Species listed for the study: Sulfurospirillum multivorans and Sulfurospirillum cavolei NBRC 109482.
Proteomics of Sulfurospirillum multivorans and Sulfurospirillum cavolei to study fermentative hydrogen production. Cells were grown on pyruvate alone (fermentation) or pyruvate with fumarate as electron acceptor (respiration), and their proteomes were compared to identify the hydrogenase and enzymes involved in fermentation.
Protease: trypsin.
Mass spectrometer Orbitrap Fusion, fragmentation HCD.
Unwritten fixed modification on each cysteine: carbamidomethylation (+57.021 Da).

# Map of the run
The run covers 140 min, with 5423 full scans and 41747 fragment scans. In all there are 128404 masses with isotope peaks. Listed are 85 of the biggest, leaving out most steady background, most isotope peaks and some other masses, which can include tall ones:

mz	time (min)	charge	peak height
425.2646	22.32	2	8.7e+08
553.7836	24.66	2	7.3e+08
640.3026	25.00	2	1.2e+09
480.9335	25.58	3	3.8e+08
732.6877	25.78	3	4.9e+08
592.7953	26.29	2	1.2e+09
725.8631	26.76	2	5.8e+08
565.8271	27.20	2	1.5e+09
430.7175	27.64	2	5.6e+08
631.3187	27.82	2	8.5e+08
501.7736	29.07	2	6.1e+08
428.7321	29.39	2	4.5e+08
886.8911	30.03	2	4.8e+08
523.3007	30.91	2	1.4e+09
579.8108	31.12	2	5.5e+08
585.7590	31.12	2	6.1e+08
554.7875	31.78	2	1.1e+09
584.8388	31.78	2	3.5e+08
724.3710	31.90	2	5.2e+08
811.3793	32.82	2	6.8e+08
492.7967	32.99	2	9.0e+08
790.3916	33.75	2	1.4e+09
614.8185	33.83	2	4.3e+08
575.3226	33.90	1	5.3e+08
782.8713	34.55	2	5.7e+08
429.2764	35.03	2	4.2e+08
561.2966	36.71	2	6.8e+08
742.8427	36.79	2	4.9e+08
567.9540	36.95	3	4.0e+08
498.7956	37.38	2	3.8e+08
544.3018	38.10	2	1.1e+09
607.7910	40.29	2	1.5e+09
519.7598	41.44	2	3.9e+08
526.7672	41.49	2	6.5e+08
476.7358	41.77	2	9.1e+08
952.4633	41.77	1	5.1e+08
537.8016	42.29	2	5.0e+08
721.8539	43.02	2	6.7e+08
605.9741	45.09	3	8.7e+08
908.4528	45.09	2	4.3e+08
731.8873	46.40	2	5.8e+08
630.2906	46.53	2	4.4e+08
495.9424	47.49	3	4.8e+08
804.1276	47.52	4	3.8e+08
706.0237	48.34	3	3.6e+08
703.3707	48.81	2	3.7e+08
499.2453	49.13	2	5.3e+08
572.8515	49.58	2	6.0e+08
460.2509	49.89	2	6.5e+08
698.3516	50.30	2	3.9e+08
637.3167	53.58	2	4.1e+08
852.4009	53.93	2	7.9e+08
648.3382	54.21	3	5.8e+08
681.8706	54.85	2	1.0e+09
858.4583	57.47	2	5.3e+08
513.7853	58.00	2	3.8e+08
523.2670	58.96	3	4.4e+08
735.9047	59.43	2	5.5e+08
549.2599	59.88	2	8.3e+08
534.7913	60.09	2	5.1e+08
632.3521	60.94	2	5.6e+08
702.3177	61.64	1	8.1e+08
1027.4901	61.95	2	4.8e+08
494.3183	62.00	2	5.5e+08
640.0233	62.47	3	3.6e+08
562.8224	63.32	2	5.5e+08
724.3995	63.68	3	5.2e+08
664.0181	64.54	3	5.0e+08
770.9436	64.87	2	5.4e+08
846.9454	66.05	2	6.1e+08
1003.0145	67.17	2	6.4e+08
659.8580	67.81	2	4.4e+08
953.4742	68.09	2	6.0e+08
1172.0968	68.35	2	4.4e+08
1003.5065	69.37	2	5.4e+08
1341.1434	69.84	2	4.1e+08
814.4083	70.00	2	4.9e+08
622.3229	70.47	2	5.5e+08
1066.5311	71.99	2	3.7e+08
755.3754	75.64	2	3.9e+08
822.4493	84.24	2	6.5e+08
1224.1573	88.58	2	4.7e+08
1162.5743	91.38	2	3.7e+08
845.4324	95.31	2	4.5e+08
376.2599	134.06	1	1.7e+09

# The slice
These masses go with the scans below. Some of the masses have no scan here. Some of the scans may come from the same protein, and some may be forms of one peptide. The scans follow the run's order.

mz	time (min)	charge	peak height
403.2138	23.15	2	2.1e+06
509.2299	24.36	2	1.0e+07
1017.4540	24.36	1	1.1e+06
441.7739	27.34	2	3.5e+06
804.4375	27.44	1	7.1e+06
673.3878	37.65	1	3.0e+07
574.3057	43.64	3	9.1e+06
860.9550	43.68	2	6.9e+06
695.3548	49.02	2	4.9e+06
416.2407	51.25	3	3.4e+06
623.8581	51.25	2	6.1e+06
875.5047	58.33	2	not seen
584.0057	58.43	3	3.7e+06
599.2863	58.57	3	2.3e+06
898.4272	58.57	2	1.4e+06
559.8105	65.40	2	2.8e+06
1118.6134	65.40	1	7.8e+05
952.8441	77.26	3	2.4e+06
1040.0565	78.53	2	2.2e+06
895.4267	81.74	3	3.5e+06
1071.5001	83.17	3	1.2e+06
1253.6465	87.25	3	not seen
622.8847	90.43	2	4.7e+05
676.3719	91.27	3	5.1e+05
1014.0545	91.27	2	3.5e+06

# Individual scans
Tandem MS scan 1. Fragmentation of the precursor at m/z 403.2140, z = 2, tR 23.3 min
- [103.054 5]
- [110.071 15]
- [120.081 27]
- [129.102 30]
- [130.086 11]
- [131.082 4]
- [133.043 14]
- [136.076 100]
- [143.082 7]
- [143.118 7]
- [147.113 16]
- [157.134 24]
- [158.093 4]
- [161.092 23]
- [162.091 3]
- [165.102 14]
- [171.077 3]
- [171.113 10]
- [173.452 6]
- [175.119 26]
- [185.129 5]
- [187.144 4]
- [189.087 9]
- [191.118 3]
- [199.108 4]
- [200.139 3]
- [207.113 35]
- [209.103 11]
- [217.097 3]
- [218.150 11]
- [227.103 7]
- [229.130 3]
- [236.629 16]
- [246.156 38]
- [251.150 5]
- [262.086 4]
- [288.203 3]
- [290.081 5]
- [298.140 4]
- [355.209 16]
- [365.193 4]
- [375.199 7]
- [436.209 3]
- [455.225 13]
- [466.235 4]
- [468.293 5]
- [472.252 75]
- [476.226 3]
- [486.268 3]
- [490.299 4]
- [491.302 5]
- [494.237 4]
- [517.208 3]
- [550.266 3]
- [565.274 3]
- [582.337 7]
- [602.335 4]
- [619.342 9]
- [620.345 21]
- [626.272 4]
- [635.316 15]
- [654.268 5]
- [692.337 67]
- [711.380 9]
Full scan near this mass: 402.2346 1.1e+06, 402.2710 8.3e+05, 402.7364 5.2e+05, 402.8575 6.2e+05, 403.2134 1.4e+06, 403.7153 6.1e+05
Labelled peaks: 175.119 y1, 246.156 y2, 375.199 y3, 472.252 y4, 236.629 y4^2, 635.316 y5, 692.337 y6, 171.113 b2, 158.093 y1-17, 229.130 y2-17, 455.225 y4-17, 143.118 a2, 199.108 int(PE-28), 227.103 int(PE), 298.140 int(PEA), 136.076 immonium Y
Rank 1: IGYPEAR
Chance of being right: 0.99
Close rivals: -
From: Replication-associated recombination protein A (SMUL_0120, A0AA86DWZ3)
Apparently also in the isolation window: TSFCENLHAK/3 at m/z 402.86, with 147.113 y1, 189.087 b2, 218.150 y2, 355.209 y3, 468.293 y4, 582.337 y5, 711.380 y6

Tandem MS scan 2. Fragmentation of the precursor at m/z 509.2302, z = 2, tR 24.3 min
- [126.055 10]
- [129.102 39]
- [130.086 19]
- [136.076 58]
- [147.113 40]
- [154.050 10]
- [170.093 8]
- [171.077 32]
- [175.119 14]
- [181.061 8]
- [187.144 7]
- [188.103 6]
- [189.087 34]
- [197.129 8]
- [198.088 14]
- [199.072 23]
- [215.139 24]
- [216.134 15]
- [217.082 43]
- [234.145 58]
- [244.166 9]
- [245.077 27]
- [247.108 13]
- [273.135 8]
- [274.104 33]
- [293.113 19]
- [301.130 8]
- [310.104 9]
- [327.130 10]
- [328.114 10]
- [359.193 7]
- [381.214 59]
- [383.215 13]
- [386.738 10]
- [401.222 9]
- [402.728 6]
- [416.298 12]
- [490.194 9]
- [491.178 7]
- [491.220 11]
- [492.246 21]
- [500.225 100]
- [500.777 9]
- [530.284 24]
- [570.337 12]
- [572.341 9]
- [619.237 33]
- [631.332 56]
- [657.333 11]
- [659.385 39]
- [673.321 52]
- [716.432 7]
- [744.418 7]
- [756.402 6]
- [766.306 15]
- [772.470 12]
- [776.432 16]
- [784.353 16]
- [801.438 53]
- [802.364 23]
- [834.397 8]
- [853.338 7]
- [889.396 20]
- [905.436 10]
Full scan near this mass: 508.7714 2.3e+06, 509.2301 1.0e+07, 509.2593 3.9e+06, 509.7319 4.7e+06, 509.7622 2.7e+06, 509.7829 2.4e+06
Labelled peaks: 147.113 y1, 234.145 y2, 381.214 y3, 673.321 y5, 802.364 y6, 889.396 y7, 129.102 y1-18, 130.086 y1-17, 216.134 y2-18, 492.246 y4-18, 784.353 y6-18, 198.088 b2-18, 199.072 b2-17, 327.130 b3-18, 328.114 b3-17, 490.194 b4-18, 491.178 b4-17, 619.237 b5-18, 766.306 b6-18, 853.338 b7-18, 188.103 a2, 500.225 p-18^2, 189.087 int(SE-28), 217.082 int(SE), 293.113 int(EY), 136.076 immonium Y
Rank 1: QSEYEFSK
Chance of being right: 0.99
Close rivals: -
From: Glycine--tRNA ligase alpha subunit (glyQ, A0AA86ANI1)

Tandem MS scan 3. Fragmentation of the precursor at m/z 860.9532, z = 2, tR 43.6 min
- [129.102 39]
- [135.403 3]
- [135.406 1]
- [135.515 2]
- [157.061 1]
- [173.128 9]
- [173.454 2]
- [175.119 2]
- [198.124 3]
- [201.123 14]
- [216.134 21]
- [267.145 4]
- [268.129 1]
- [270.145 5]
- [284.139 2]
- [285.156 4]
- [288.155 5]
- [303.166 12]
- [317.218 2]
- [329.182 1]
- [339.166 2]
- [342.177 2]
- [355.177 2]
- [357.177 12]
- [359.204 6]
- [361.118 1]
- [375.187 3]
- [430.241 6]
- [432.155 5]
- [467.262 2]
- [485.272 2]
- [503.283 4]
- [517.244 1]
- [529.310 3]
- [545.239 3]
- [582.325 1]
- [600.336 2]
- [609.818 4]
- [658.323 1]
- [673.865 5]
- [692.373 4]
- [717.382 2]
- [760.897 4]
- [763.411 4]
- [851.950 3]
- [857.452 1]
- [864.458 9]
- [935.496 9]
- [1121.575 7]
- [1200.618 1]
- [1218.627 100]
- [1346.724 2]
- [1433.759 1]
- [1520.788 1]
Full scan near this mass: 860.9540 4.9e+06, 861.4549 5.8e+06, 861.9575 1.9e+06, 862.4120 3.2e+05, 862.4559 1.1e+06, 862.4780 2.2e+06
Labelled peaks: 175.119 y1, 359.204 y3, 430.241 y4, 529.310 y5, 692.373 y6, 763.411 y7, 864.458 y8, 935.496 y9, 1121.575 y10, 1218.627 y11, 609.818 y11^2, 1346.724 y12, 673.865 y12^2, 1433.759 y13, 717.382 y13^2, 1520.788 y14, 760.897 y14^2, 201.123 b2, 288.155 b3, 375.187 b4, 503.283 b5, 600.336 b6, 857.452 b8, 342.177 y3-17, 1200.618 y11-18, 270.145 b3-18, 357.177 b4-18, 485.272 b5-18, 582.325 b6-18, 173.128 a2, 851.950 p-18^2, 198.124 int(SK-18), 216.134 int(SK), 284.139 int(PW), 285.156 int(SSK-18), 303.166 int(SSK), 355.177 int(PWA)
Rank 1: SLSSKPWATAYVAPSR
Chance of being right: 0.99
Close rivals: -
From: Glycine--tRNA ligase alpha subunit (glyQ, A0AA86ANI1)

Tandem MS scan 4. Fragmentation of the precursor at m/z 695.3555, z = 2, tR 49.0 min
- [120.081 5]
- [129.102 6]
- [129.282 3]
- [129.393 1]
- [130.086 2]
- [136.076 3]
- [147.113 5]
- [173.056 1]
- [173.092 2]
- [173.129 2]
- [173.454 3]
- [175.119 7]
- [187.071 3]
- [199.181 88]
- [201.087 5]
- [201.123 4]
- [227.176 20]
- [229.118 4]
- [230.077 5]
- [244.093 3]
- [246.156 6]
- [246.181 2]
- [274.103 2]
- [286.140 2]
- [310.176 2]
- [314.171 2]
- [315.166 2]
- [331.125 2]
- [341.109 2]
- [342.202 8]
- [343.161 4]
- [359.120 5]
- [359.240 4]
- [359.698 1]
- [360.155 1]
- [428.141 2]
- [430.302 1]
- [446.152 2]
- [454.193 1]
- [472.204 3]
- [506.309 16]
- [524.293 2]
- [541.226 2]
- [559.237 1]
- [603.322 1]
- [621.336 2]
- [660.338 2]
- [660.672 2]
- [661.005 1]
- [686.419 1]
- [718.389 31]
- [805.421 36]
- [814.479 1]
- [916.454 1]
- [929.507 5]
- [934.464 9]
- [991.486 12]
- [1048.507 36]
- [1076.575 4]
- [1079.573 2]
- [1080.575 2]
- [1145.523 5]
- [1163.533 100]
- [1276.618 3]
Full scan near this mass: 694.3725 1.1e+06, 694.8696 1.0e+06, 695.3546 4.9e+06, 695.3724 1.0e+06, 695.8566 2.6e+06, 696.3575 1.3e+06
Labelled peaks: 175.119 y1, 246.156 y2, 359.240 y3, 506.309 y4, 621.336 y5, 718.389 y6, 359.698 y6^2, 805.421 y7, 934.464 y8, 991.486 y9, 1048.507 y10, 1163.533 y11, 1276.618 y12, 227.176 b2, 342.202 b3, 603.322 y5-18, 916.454 y8-18, 1145.523 y11-18, 199.181 a2, 173.056 int(DG), 187.071 int(GE), 201.123 int(ID-28), 229.118 int(ID), 230.077 int(DGG), 244.093 int(GGE), 274.103 int(GES), 286.140 int(IDG), 331.125 int(GGES), 343.161 int(IDGG), 359.120 int(DGGE), 360.155 int(PDF), 120.081 immonium F
Rank 1: LIDGGESPDFIAR
Chance of being right: 0.99
Close rivals: -
From: Replication-associated recombination protein A (SMUL_0120, A0AA86DWZ3)
Apparently also in the isolation window: EALFDQQQALVK/2 at m/z 695.37, with 147.113 y1, 201.087 b2, 246.181 y2, 314.171 b3, 430.302 y4, 686.419 y6, 814.479 y7, 929.507 y8, 1076.575 y9

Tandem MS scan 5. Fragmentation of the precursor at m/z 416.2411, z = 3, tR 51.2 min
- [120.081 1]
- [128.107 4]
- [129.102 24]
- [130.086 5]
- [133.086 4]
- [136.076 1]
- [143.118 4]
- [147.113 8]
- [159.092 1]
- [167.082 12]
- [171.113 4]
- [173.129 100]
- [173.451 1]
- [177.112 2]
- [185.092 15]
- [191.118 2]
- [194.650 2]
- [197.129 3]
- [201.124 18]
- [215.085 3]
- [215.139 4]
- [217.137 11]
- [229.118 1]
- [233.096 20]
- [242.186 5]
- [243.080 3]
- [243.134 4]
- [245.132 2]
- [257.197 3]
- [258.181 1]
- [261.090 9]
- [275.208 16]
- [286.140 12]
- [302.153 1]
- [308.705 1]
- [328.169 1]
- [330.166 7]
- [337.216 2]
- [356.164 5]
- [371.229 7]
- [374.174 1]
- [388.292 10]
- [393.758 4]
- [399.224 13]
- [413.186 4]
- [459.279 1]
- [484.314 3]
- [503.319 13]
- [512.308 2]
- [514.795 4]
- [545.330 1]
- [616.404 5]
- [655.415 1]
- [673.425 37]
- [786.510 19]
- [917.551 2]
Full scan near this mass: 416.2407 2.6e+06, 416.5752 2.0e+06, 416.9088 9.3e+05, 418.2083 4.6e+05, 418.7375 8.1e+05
Labelled peaks: 147.113 y1, 275.208 y2, 388.292 y3, 194.650 y3^2, 503.319 y4, 616.404 y5, 308.705 y5^2, 673.425 y6, 337.216 y6^2, 786.510 y7, 393.758 y7^2, 917.551 y8, 459.279 y8^2, 201.124 b2, 330.166 b3, 129.102 y1-18, 130.086 y1-17, 257.197 y2-18, 258.181 y2-17, 655.415 y6-18, 514.795 y9-18^2, 173.129 a2, 143.118 int(LG-28), 171.113 int(LG), 215.139 int(LE-28), 217.137 int(ML-28), 229.118 int(LD), 233.096 int(EM-28), 242.186 int(IK), 243.080 int(EM-18), 243.134 int(LE), 245.132 int(ML), 261.090 int(EM), 286.140 int(GLD), 302.153 int(MLG), 356.164 int(LEM-18), 374.174 int(LEM), 399.224 int(LGLD)
Rank 1: SLEMLGLDIKK
Chance of being right: 0.99
Close rivals: -
From: Glycine--tRNA ligase alpha subunit (glyQ, A0AA86ANI1)

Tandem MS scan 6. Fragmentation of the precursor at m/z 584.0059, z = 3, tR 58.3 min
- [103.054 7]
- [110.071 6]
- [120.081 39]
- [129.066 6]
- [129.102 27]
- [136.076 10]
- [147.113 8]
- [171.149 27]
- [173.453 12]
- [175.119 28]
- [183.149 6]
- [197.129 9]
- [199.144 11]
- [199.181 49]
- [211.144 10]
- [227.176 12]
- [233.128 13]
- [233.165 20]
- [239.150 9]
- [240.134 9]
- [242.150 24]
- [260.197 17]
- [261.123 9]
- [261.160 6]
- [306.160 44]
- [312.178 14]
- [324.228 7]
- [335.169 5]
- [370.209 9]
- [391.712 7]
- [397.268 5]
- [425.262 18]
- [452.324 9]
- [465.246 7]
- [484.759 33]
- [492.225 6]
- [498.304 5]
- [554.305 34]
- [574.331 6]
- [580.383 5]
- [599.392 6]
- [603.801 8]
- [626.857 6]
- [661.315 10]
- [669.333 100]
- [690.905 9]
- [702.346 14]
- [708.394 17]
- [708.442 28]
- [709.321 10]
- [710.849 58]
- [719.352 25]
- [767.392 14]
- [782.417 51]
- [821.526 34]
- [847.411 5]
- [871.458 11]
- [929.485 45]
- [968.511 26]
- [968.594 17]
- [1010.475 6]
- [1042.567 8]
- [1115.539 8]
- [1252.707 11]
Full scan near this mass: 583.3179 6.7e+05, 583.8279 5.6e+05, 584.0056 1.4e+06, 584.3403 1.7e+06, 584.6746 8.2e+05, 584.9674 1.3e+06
Labelled peaks: 175.119 y1, 312.178 y2, 425.262 y3, 554.305 y4, 669.333 y5, 335.169 y5^2, 782.417 y6, 391.712 y6^2, 929.485 y7, 465.246 y7^2, 1042.567 y8, 1252.707 y10, 626.857 y10^2, 690.905 y11^2, 129.066 b2, 242.150 b3, 370.209 b4, 498.304 b5, 708.442 b7, 821.526 b8, 968.594 b9, 183.149 int(PL-28), 199.181 int(LI-28), 211.144 int(PL), 227.176 int(LI), 233.165 int(IF-28), 261.160 int(IF), 324.228 int(PLI), 452.324 int(KPLI), 110.071 immonium H, 120.081 immonium F
Rank 1: GALQKPLIFIDEIHR
Chance of being right: 0.99
Close rivals: -
From: Replication-associated recombination protein A (SMUL_0120, A0AA86DWZ3)

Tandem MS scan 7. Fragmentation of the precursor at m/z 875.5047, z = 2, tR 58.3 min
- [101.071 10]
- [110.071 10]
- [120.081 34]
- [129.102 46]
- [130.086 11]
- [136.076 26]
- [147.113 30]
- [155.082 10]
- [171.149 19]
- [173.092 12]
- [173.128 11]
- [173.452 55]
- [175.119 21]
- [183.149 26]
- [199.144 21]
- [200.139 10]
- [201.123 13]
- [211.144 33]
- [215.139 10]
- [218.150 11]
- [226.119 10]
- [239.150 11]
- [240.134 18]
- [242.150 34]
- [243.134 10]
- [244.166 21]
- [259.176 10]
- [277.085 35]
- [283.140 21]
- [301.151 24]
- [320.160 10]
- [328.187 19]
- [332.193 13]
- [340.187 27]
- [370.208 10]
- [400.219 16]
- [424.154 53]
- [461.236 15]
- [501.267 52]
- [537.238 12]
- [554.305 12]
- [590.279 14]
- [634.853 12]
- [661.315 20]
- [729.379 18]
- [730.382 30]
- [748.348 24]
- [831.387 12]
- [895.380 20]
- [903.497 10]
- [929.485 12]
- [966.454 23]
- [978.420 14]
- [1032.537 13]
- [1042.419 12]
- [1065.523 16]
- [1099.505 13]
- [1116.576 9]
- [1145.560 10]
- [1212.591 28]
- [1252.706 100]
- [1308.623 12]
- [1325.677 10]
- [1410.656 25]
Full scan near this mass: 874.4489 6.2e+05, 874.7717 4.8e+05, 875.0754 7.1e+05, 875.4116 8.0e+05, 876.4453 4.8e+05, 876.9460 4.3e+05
The same neutral mass as scan 6, at another charge and at about the same time. Shared peaks include scan 6's b3, b4, y1, y4, y7 and y10.
Labelled peaks: 175.119 y1, 554.305 y4, 929.485 y7, 1252.706 y10, 242.150 b3, 370.208 b4, 101.071 a2, 110.071 immonium H, 120.081 immonium F
Rank 1: GALQKPLIFIDEIHR
Chance of being right: 0.90
Close rivals: -
From: Replication-associated recombination protein A (SMUL_0120, A0AA86DWZ3)
Apparently also in the isolation window: M(+15.99)EFIFVNSYTPQEK/2 at m/z 874.92, with 147.113 y1, 277.085 b2, 424.154 b3, 501.267 y4, 537.238 b4, 966.454 y8, 1065.523 y9, 1212.591 y10, 1325.677 y11

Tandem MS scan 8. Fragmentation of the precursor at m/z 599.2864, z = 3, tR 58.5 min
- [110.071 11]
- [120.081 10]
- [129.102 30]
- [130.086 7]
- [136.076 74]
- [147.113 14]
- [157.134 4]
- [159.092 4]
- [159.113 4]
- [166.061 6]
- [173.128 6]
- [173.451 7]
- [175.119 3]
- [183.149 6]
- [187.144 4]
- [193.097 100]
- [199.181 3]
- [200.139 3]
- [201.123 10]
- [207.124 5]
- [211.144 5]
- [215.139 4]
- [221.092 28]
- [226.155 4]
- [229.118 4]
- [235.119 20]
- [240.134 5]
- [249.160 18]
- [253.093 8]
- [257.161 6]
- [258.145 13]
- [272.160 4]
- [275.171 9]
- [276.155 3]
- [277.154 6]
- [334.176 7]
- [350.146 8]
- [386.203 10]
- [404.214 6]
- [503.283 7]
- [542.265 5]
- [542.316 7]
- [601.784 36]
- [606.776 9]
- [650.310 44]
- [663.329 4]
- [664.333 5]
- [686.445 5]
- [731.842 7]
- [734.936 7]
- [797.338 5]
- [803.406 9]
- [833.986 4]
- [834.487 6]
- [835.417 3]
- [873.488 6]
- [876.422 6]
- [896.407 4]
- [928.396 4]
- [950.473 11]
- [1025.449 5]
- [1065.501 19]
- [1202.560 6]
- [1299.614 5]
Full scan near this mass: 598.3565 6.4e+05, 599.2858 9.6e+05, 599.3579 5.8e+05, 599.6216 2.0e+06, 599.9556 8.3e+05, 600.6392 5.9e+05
Labelled peaks: 147.113 y1, 275.171 y2, 404.214 y3, 503.283 y4, 803.406 y7, 950.473 y8, 1065.501 y9, 1202.560 y10, 601.784 y10^2, 1299.614 y11, 650.310 y11^2, 731.842 y12^2, 221.092 b2, 334.176 b3, 129.102 y1-18, 130.086 y1-17, 257.161 y2-18, 258.145 y2-17, 386.203 y3-18, 193.097 a2, 201.123 int(VE-28), 207.124 int(PH-28), 229.118 int(VE), 235.119 int(PH), 249.160 int(YL-28), 253.093 int(HD), 277.154 int(YL), 350.146 int(PHD), 110.071 immonium H, 120.081 immonium F, 136.076 immonium Y, 159.092 immonium W
Rank 1: GYLYPHDFGGWVEQK
Chance of being right: 0.99
Close rivals: -
From: Replication-associated recombination protein A (SMUL_0120, A0AA86DWZ3)

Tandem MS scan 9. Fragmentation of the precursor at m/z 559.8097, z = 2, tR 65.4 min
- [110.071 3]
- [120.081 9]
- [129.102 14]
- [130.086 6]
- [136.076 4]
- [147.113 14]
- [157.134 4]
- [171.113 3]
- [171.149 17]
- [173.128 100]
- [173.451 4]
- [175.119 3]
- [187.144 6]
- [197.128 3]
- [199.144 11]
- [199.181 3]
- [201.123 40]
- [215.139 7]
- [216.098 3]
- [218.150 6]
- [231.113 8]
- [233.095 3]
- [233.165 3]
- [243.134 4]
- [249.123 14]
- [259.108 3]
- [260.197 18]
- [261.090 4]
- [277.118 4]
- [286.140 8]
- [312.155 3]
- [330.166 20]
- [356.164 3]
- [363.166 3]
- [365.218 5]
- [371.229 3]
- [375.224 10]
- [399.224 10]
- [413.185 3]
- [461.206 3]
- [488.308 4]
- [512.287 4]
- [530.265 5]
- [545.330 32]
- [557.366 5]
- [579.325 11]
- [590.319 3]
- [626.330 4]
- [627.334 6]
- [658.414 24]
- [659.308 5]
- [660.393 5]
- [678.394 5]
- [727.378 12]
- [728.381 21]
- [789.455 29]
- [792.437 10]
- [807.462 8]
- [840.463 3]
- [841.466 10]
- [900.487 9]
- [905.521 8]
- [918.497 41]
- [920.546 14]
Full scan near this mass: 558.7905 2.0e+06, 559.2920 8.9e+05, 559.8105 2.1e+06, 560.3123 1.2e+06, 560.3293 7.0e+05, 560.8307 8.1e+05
Compared with scan 5, this peptide measures about 128.10 Da lighter. The peaks in common include scan 5's b2, b3 and y1. Moved by the same mass: scan 5's y3 to 260.197 (y2 here), y4 to 375.224 (y3 here), y5 to 488.308 (y4 here), y6 to 545.330 (y5 here), y7 to 658.414 (y6 here).
Labelled peaks: 147.113 y1, 260.197 y2, 375.224 y3, 488.308 y4, 545.330 y5, 658.414 y6, 789.455 y7, 918.497 y8, 201.123 b2, 330.166 b3, 461.206 b4, 129.102 y1-18, 130.086 y1-17, 900.487 y8-18, 312.155 b3-18, 173.128 a2, 171.113 int(LG), 233.095 int(EM-28), 243.134 int(LE), 261.090 int(EM), 286.140 int(GLD), 399.224 int(LGLD)
Rank 1: SLEMLGLDIK
Chance of being right: 0.99
Close rivals: -
From: Glycine--tRNA ligase alpha subunit (glyQ, A0AA86ANI1)
Apparently also in the isolation window: LTLNVSIFGR/2 at m/z 560.33, with 175.119 y1, 215.139 b2, 579.325 y5, 678.394 y6, 792.437 y7, 905.521 y8

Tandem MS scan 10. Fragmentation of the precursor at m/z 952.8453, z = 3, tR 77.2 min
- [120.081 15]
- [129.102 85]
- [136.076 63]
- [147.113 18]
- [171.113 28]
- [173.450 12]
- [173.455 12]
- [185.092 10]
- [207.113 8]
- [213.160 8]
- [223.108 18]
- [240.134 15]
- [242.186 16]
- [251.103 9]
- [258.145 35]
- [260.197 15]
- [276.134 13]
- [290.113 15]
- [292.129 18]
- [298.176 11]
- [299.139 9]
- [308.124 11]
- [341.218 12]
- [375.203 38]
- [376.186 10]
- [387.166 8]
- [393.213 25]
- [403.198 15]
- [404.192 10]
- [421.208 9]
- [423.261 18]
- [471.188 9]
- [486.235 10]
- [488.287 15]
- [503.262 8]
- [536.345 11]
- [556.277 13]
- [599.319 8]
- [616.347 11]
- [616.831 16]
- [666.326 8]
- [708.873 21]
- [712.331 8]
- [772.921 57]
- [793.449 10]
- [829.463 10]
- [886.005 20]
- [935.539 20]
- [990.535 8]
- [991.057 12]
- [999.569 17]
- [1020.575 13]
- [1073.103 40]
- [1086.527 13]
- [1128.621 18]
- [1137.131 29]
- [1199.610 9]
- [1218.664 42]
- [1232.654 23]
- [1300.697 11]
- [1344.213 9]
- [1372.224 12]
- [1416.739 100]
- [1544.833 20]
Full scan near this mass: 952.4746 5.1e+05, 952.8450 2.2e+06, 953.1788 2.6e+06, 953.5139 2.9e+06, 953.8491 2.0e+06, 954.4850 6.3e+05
Labelled peaks: 147.113 y1, 260.197 y2, 423.261 y3, 536.345 y4, 793.449 y6, 1020.575 y8, 1232.654 y10, 616.831 y10^2, 1416.739 y12, 708.873 y12^2, 1544.833 y13, 772.921 y13^2, 829.463 y14^2, 886.005 y15^2, 935.539 y16^2, 999.569 y17^2, 1073.103 y18^2, 1137.131 y19^2, 1218.664 y20^2, 1372.224 y23^2, 171.113 b2, 258.145 b3, 421.208 b4, 712.331 b6, 1086.527 b9, 1199.610 b10, 129.102 y1-18, 242.186 y2-18, 991.057 y17-17^2, 1128.621 y19-17^2, 240.134 b3-18, 403.198 b4-18, 393.213 a4, 185.092 int(PS), 213.160 int(VL), 223.108 int(SY-28), 251.103 int(SY), 276.134 int(QF), 290.113 int(GSY-18), 292.129 int(YQ), 308.124 int(GSY), 341.218 int(QVL), 375.203 int(FQV), 404.192 int(QFQ), 471.188 int(GSYY), 488.287 int(FQVL), 503.262 int(QFQV), 120.081 immonium F, 136.076 immonium Y
Rank 1: LGSYYQFQVLIKPSPDNIQELYLK
Chance of being right: 0.99
Close rivals: -
From: Glycine--tRNA ligase alpha subunit (glyQ, A0AA86ANI1)

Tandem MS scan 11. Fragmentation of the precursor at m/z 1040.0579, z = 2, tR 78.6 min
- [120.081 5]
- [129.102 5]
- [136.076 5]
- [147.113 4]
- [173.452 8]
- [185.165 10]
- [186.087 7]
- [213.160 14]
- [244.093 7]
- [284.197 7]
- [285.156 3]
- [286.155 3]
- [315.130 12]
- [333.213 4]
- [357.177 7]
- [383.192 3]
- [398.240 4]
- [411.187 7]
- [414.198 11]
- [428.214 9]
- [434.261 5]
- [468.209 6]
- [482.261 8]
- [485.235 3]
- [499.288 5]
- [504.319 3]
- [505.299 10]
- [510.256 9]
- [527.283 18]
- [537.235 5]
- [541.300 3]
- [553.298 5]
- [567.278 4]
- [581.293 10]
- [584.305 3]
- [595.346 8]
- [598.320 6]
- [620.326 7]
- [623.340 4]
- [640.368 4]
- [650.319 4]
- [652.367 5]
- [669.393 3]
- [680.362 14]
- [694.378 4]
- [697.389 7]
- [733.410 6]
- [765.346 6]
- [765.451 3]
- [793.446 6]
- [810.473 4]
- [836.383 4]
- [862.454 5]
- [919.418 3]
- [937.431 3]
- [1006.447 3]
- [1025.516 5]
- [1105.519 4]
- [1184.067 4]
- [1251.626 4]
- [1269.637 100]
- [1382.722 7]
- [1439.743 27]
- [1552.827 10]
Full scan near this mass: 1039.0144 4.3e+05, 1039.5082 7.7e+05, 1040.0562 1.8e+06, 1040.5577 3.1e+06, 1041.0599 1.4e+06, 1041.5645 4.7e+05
Labelled peaks: 147.113 y1, 333.213 y3, 434.261 y4, 505.299 y5, 620.326 y6, 733.410 y7, 862.454 y8, 1025.516 y9, 1269.637 y11, 1382.722 y12, 1439.743 y13, 1552.827 y14, 213.160 b2, 284.197 b3, 398.240 b4, 527.283 b5, 640.368 b6, 697.389 b7, 810.473 b8, 129.102 y1-18, 1251.626 y11-18, 510.256 b5-17, 623.340 b6-17, 680.362 b7-17, 793.446 b8-17, 185.165 a2, 499.288 a5, 669.393 a7, 186.087 int(AN), 244.093 int(NE), 285.156 int(VAN), 315.130 int(ANE), 357.177 int(NEL), 414.198 int(VANE), 428.214 int(ANEL), 537.235 int(PFYE), 650.319 int(PFYEL), 765.346 int(PFYELD), 120.081 immonium F, 136.076 immonium Y
Rank 1: IVANELGLPFYELDATSVK
Chance of being right: 0.99
Close rivals: -
From: Replication-associated recombination protein A (SMUL_0120, A0AA86DWZ3)

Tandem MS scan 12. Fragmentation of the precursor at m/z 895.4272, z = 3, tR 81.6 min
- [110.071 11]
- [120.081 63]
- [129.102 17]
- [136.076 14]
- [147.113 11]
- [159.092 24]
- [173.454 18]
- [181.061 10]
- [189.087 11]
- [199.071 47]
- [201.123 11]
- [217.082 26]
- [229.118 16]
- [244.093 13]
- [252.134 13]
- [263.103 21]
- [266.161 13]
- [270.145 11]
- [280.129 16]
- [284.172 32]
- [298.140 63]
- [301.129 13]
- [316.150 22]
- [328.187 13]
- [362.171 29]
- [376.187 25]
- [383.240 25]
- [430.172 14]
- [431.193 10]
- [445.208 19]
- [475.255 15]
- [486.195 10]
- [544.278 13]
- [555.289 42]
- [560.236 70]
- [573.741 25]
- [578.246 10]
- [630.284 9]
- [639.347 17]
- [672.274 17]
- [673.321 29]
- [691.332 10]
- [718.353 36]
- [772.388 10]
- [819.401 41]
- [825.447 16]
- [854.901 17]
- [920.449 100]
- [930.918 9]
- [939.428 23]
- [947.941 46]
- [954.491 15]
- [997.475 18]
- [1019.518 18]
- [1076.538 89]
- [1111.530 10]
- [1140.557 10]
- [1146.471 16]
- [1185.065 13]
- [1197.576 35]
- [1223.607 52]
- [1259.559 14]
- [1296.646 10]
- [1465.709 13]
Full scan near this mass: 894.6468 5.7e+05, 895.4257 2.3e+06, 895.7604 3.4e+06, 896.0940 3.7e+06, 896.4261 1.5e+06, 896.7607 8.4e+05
Labelled peaks: 147.113 y1, 284.172 y2, 383.240 y3, 555.289 y5, 718.353 y6, 819.401 y7, 920.449 y8, 1019.518 y9, 1076.538 y10, 1223.607 y11, 1465.709 y13, 854.901 y15^2, 947.941 y16^2, 997.475 y17^2, 1111.530 y19^2, 1185.065 y20^2, 217.082 b2, 316.150 b3, 578.246 b5, 691.332 b6, 129.102 y1-18, 266.161 y2-18, 939.428 y16-17^2, 199.071 b2-18, 298.140 b3-18, 445.208 b4-18, 560.236 b5-18, 673.321 b6-18, 772.388 b7-18, 189.087 a2, 201.123 int(VT), 229.118 int(DL), 244.093 int(NE), 263.103 int(FD), 301.129 int(WN), 328.187 int(DLV), 362.171 int(VFD), 376.187 int(FDL), 430.172 int(WNE), 475.255 int(VFDL), 486.195 int(NENQ), 110.071 immonium H, 120.081 immonium F, 136.076 immonium Y, 159.092 immonium W
Rank 1: ESVFDLVWNENQFGVTTYGDVHK
Chance of being right: 0.99
Close rivals: -
From: Glycine--tRNA ligase alpha subunit (glyQ, A0AA86ANI1)

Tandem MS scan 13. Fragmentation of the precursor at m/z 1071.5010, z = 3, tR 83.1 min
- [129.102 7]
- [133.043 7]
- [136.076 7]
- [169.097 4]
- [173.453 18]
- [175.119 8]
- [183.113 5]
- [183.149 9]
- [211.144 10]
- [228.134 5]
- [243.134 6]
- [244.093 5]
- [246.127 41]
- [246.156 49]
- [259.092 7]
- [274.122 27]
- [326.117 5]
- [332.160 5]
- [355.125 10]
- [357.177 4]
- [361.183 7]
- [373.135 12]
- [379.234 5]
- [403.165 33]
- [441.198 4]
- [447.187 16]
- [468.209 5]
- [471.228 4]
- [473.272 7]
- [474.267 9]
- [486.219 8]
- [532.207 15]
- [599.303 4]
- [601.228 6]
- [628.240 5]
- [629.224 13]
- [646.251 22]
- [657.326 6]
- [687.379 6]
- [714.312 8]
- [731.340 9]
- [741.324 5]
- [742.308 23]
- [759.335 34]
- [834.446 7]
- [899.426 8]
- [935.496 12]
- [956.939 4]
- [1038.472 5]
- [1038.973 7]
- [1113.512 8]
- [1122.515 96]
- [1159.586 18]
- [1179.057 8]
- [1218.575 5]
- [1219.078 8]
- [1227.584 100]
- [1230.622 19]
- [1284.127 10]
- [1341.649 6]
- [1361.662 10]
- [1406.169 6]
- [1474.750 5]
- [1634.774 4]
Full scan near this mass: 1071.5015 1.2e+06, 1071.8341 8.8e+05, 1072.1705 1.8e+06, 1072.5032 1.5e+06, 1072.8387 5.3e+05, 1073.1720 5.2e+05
Labelled peaks: 175.119 y1, 246.156 y2, 361.183 y3, 474.267 y4, 687.379 y6, 834.446 y7, 935.496 y8, 1159.586 y10, 1230.622 y11, 1361.662 y12, 1474.750 y13, 1634.774 y14, 899.426 y15^2, 956.939 y16^2, 1038.472 y17^2, 1122.515 y19^2, 1179.057 y20^2, 1227.584 y21^2, 1284.127 y22^2, 274.122 b2, 403.165 b3, 532.207 b4, 646.251 b5, 759.335 b6, 1113.512 y19-18^2, 1218.575 y21-18^2, 1219.078 y21-17^2, 628.240 b5-18, 629.224 b5-17, 741.324 b6-18, 742.308 b6-17, 133.043 a1, 246.127 a2, 731.340 a6, 169.097 int(PA), 183.149 int(LP-28), 211.144 int(LP), 228.134 int(NL), 243.134 int(LE), 244.093 int(EN), 259.092 int(EE), 332.160 int(PAY), 355.125 int(EEN-18), 357.177 int(ENL), 373.135 int(EEN), 379.234 int(PLPA), 447.187 int(PAYD), 486.219 int(LEEN), 657.326 int(PLPAYD), 136.076 immonium Y, 1038.973 y17^2 isotope
Rank 1: CLEENLPLPAYDYCLMASHTFNVLDAR
Chance of being right: 0.99
Close rivals: -
From: Glycine--tRNA ligase alpha subunit (glyQ, A0AA86ANI1)

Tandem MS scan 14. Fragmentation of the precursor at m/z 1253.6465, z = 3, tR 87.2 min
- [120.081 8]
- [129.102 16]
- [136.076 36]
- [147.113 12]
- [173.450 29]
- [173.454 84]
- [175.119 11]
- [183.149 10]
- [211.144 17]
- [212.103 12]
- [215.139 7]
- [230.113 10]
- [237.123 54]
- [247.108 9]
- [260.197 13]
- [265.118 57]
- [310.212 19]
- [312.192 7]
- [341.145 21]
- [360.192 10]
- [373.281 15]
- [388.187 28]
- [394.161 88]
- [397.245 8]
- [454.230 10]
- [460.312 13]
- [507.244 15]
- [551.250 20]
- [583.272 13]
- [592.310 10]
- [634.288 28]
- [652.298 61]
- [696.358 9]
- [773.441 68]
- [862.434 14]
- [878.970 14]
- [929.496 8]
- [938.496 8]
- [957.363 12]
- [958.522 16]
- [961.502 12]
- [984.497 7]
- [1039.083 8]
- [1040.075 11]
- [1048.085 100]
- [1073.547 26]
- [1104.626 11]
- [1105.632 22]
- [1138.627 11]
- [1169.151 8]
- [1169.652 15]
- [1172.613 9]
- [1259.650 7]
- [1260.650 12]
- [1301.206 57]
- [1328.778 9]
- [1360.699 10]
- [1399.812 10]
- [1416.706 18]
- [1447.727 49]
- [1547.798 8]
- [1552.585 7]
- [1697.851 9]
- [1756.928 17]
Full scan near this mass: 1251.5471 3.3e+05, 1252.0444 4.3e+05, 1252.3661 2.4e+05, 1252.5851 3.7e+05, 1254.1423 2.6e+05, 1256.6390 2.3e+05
Labelled peaks: 175.119 y1, 1138.627 y10, 1697.851 y16, 1416.706 y26^2, 230.113 b2, 212.103 b2-18, 341.145 b3-17, 120.081 immonium F, 136.076 immonium Y
Rank 1: TQQEVLLLPMEN(+0.98)HEAIVIGASTENPYFVLSSGIR isolated at M+2
Chance of being right: 0.30
Close rivals: QTIGADLPEGFQKAEFLLEHGLIDMIVTREEMK, probability 0.05
From: Replication-associated recombination protein A (SMUL_0120, A0AA86DWZ3), if the peptide is right

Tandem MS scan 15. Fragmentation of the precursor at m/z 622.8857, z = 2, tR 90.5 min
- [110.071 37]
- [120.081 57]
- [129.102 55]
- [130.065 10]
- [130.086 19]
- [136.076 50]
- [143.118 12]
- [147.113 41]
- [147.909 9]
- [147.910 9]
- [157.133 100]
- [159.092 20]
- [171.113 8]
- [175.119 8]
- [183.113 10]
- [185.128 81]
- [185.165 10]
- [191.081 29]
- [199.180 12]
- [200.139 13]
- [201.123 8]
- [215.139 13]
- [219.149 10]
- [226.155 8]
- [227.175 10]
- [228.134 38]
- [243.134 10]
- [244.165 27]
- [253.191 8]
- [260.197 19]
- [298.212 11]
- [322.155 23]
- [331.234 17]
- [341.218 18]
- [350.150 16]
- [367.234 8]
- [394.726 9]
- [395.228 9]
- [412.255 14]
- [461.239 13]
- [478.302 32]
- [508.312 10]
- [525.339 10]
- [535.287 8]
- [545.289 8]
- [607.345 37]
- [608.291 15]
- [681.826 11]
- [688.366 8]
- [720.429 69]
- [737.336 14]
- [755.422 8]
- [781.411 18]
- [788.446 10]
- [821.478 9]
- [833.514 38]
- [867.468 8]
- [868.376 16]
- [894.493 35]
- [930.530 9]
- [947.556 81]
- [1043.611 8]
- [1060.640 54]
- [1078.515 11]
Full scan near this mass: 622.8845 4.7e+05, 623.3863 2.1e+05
Labelled peaks: 147.113 y1, 260.197 y2, 331.234 y3, 478.302 y4, 607.345 y5, 720.429 y6, 833.514 y7, 947.556 y8, 1060.640 y9, 185.128 b2, 298.212 b3, 412.255 b4, 525.339 b5, 129.102 y1-18, 130.086 y1-17, 930.530 y8-17, 1043.611 y9-17, 395.228 b4-17, 508.312 b5-17, 157.133 a2, 199.180 int(LL-28), 200.139 int(LN-28), 215.139 int(LE-28), 227.175 int(LL), 228.134 int(LN), 243.134 int(LE), 341.218 int(LLN), 461.239 int(LEFA), 120.081 immonium F
Rank 1: ALLNLLEFALK
Chance of being right: 0.99
Close rivals: -
From: Replication-associated recombination protein A (SMUL_0120, A0AA86DWZ3)

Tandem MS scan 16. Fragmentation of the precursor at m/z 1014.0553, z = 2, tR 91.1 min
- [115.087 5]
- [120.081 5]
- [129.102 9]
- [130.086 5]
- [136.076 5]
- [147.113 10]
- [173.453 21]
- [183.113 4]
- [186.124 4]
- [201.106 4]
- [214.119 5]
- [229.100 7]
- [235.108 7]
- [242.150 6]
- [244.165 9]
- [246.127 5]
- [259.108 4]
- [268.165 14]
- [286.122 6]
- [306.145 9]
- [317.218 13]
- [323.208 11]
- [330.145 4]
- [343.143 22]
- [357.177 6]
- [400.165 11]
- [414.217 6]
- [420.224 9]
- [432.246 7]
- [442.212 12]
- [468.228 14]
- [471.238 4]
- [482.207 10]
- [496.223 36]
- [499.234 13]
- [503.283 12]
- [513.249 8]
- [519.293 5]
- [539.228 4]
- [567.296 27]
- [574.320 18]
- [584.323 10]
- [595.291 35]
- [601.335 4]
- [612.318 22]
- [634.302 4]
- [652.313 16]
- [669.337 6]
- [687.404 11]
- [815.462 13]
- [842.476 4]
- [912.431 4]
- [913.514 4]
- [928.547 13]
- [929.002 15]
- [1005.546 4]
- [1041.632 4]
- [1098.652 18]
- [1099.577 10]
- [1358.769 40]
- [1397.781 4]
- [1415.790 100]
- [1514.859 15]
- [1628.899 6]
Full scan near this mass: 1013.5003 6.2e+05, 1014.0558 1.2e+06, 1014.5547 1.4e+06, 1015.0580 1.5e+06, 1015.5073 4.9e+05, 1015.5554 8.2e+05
Labelled peaks: 147.113 y1, 317.218 y3, 432.246 y4, 503.283 y5, 574.320 y6, 687.404 y7, 815.462 y8, 928.547 y9, 1041.632 y10, 1098.652 y11, 1358.769 y13, 1415.790 y14, 1514.859 y15, 1628.899 y16, 929.002 y18^2, 268.165 b3, 513.249 b5, 612.318 b6, 669.337 b7, 129.102 y1-18, 130.086 y1-17, 1397.781 y14-18, 496.223 b5-17, 595.291 b6-17, 652.313 b7-17, 912.431 b9-17, 584.323 a6, 1005.546 p-17^2, 186.124 int(NV-28), 201.106 int(PM-28), 214.119 int(NV), 229.100 int(PM), 242.150 int(LQ), 286.122 int(GPM), 343.143 int(PMN), 357.177 int(ADGI), 400.165 int(GPMN), 442.212 int(PMNV), 499.234 int(PMNVG), 136.076 immonium Y
Rank 1: LGPMNVGPYGLLQLAADGIK
Chance of being right: 0.99
Close rivals: -
From: NADH-quinone oxidoreductase subunit H (nuoH, A0AA86AJ44)

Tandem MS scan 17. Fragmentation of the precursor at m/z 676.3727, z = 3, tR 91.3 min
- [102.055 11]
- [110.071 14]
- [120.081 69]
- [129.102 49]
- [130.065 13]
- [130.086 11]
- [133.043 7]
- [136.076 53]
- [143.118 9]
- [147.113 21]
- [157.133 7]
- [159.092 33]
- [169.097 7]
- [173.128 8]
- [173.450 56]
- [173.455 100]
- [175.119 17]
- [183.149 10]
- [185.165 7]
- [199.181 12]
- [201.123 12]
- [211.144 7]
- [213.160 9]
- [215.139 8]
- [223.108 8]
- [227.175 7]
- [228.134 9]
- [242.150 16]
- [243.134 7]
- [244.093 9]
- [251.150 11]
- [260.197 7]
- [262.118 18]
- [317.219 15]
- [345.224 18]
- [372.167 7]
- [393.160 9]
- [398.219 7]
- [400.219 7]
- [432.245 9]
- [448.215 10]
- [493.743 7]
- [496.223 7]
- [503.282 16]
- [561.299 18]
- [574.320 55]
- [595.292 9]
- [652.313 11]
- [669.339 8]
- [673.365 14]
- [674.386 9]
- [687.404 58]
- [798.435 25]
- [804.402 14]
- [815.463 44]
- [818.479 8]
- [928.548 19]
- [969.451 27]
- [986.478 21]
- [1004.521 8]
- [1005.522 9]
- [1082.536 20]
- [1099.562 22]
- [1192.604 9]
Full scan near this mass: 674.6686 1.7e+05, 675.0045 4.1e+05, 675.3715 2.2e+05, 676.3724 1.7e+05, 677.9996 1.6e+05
Same neutral mass as scan 16, at another charge and at about the same time. The peaks in common include that scan's y1, y3, y4, y5, y6, y7, y8 and y9.
Labelled peaks: 147.113 y1, 260.197 y2, 317.219 y3, 432.245 y4, 503.282 y5, 574.320 y6, 687.404 y7, 815.463 y8, 928.548 y9, 669.339 b7, 986.478 b10, 1099.562 b11, 129.102 y1-18, 130.086 y1-17, 798.435 y8-17, 496.223 b5-17, 595.292 b6-17, 652.313 b7-17, 969.451 b10-17, 1082.536 b11-17, 143.118 a2, 199.181 int(LL-28), 227.175 int(LL), 242.150 int(LQ), 244.093 int(ADG), 136.076 immonium Y
Rank 1: LGPMNVGPYGLLQLAADGIK
Chance of being right: 0.99
Close rivals: -
From: NADH-quinone oxidoreductase subunit H (nuoH, A0AA86AJ44)

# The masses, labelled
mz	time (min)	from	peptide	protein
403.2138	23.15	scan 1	IGYPEAR	Replication-associated recombination protein A (A0AA86DWZ3)
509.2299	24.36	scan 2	QSEYEFSK	glyQ
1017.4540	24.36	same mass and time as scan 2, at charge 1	QSEYEFSK	glyQ
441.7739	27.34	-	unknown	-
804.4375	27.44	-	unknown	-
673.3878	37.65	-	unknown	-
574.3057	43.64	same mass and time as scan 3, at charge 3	SLSSKPWATAYVAPSR	glyQ
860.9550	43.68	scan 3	SLSSKPWATAYVAPSR	glyQ
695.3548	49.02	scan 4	LIDGGESPDFIAR	Replication-associated recombination protein A (A0AA86DWZ3)
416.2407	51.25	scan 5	SLEMLGLDIKK	glyQ
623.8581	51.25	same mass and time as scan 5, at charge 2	SLEMLGLDIKK	glyQ
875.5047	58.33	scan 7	GALQKPLIFIDEIHR	Replication-associated recombination protein A (A0AA86DWZ3)
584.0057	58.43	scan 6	GALQKPLIFIDEIHR	Replication-associated recombination protein A (A0AA86DWZ3)
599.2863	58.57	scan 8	GYLYPHDFGGWVEQK	Replication-associated recombination protein A (A0AA86DWZ3)
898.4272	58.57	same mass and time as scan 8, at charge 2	GYLYPHDFGGWVEQK	Replication-associated recombination protein A (A0AA86DWZ3)
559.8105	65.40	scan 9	SLEMLGLDIK	glyQ
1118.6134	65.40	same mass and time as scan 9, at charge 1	SLEMLGLDIK	glyQ
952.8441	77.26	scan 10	LGSYYQFQVLIKPSPDNIQELYLK	glyQ
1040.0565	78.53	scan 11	IVANELGLPFYELDATSVK	Replication-associated recombination protein A (A0AA86DWZ3)
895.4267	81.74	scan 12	ESVFDLVWNENQFGVTTYGDVHK	glyQ
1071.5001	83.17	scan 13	CLEENLPLPAYDYCLMASHTFNVLDAR	glyQ
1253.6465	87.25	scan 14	TQQEVLLLPMEN(+0.98)HEAIVIGASTENPYFVLSSGIR isolated at M+2 (only a guess)	Replication-associated recombination protein A (A0AA86DWZ3), if the peptide is right
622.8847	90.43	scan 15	ALLNLLEFALK	Replication-associated recombination protein A (A0AA86DWZ3)
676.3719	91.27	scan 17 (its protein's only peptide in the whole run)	LGPMNVGPYGLLQLAADGIK	nuoH (rests on one peptide)
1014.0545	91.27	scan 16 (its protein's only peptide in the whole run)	LGPMNVGPYGLLQLAADGIK	nuoH (rests on one peptide)

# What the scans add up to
- Scans 1, 4, 6, 7, 8, 11 and 15: 6 peptides of Replication-associated recombination protein A (SMUL_0120, A0AA86DWZ3). These scans cover residues 58-76, 89-103, 189-199, 253-265, 296-302 and 351-365 of its 398 residues. Scan 14 may belong here too.
- Scans 2, 3, 5, 9, 10, 12 and 13: 7 peptides of Glycine--tRNA ligase alpha subunit (glyQ, A0AA86ANI1). These scans cover residues 43-58, 72-106, 173-203 and 228-254 of its 285 residues.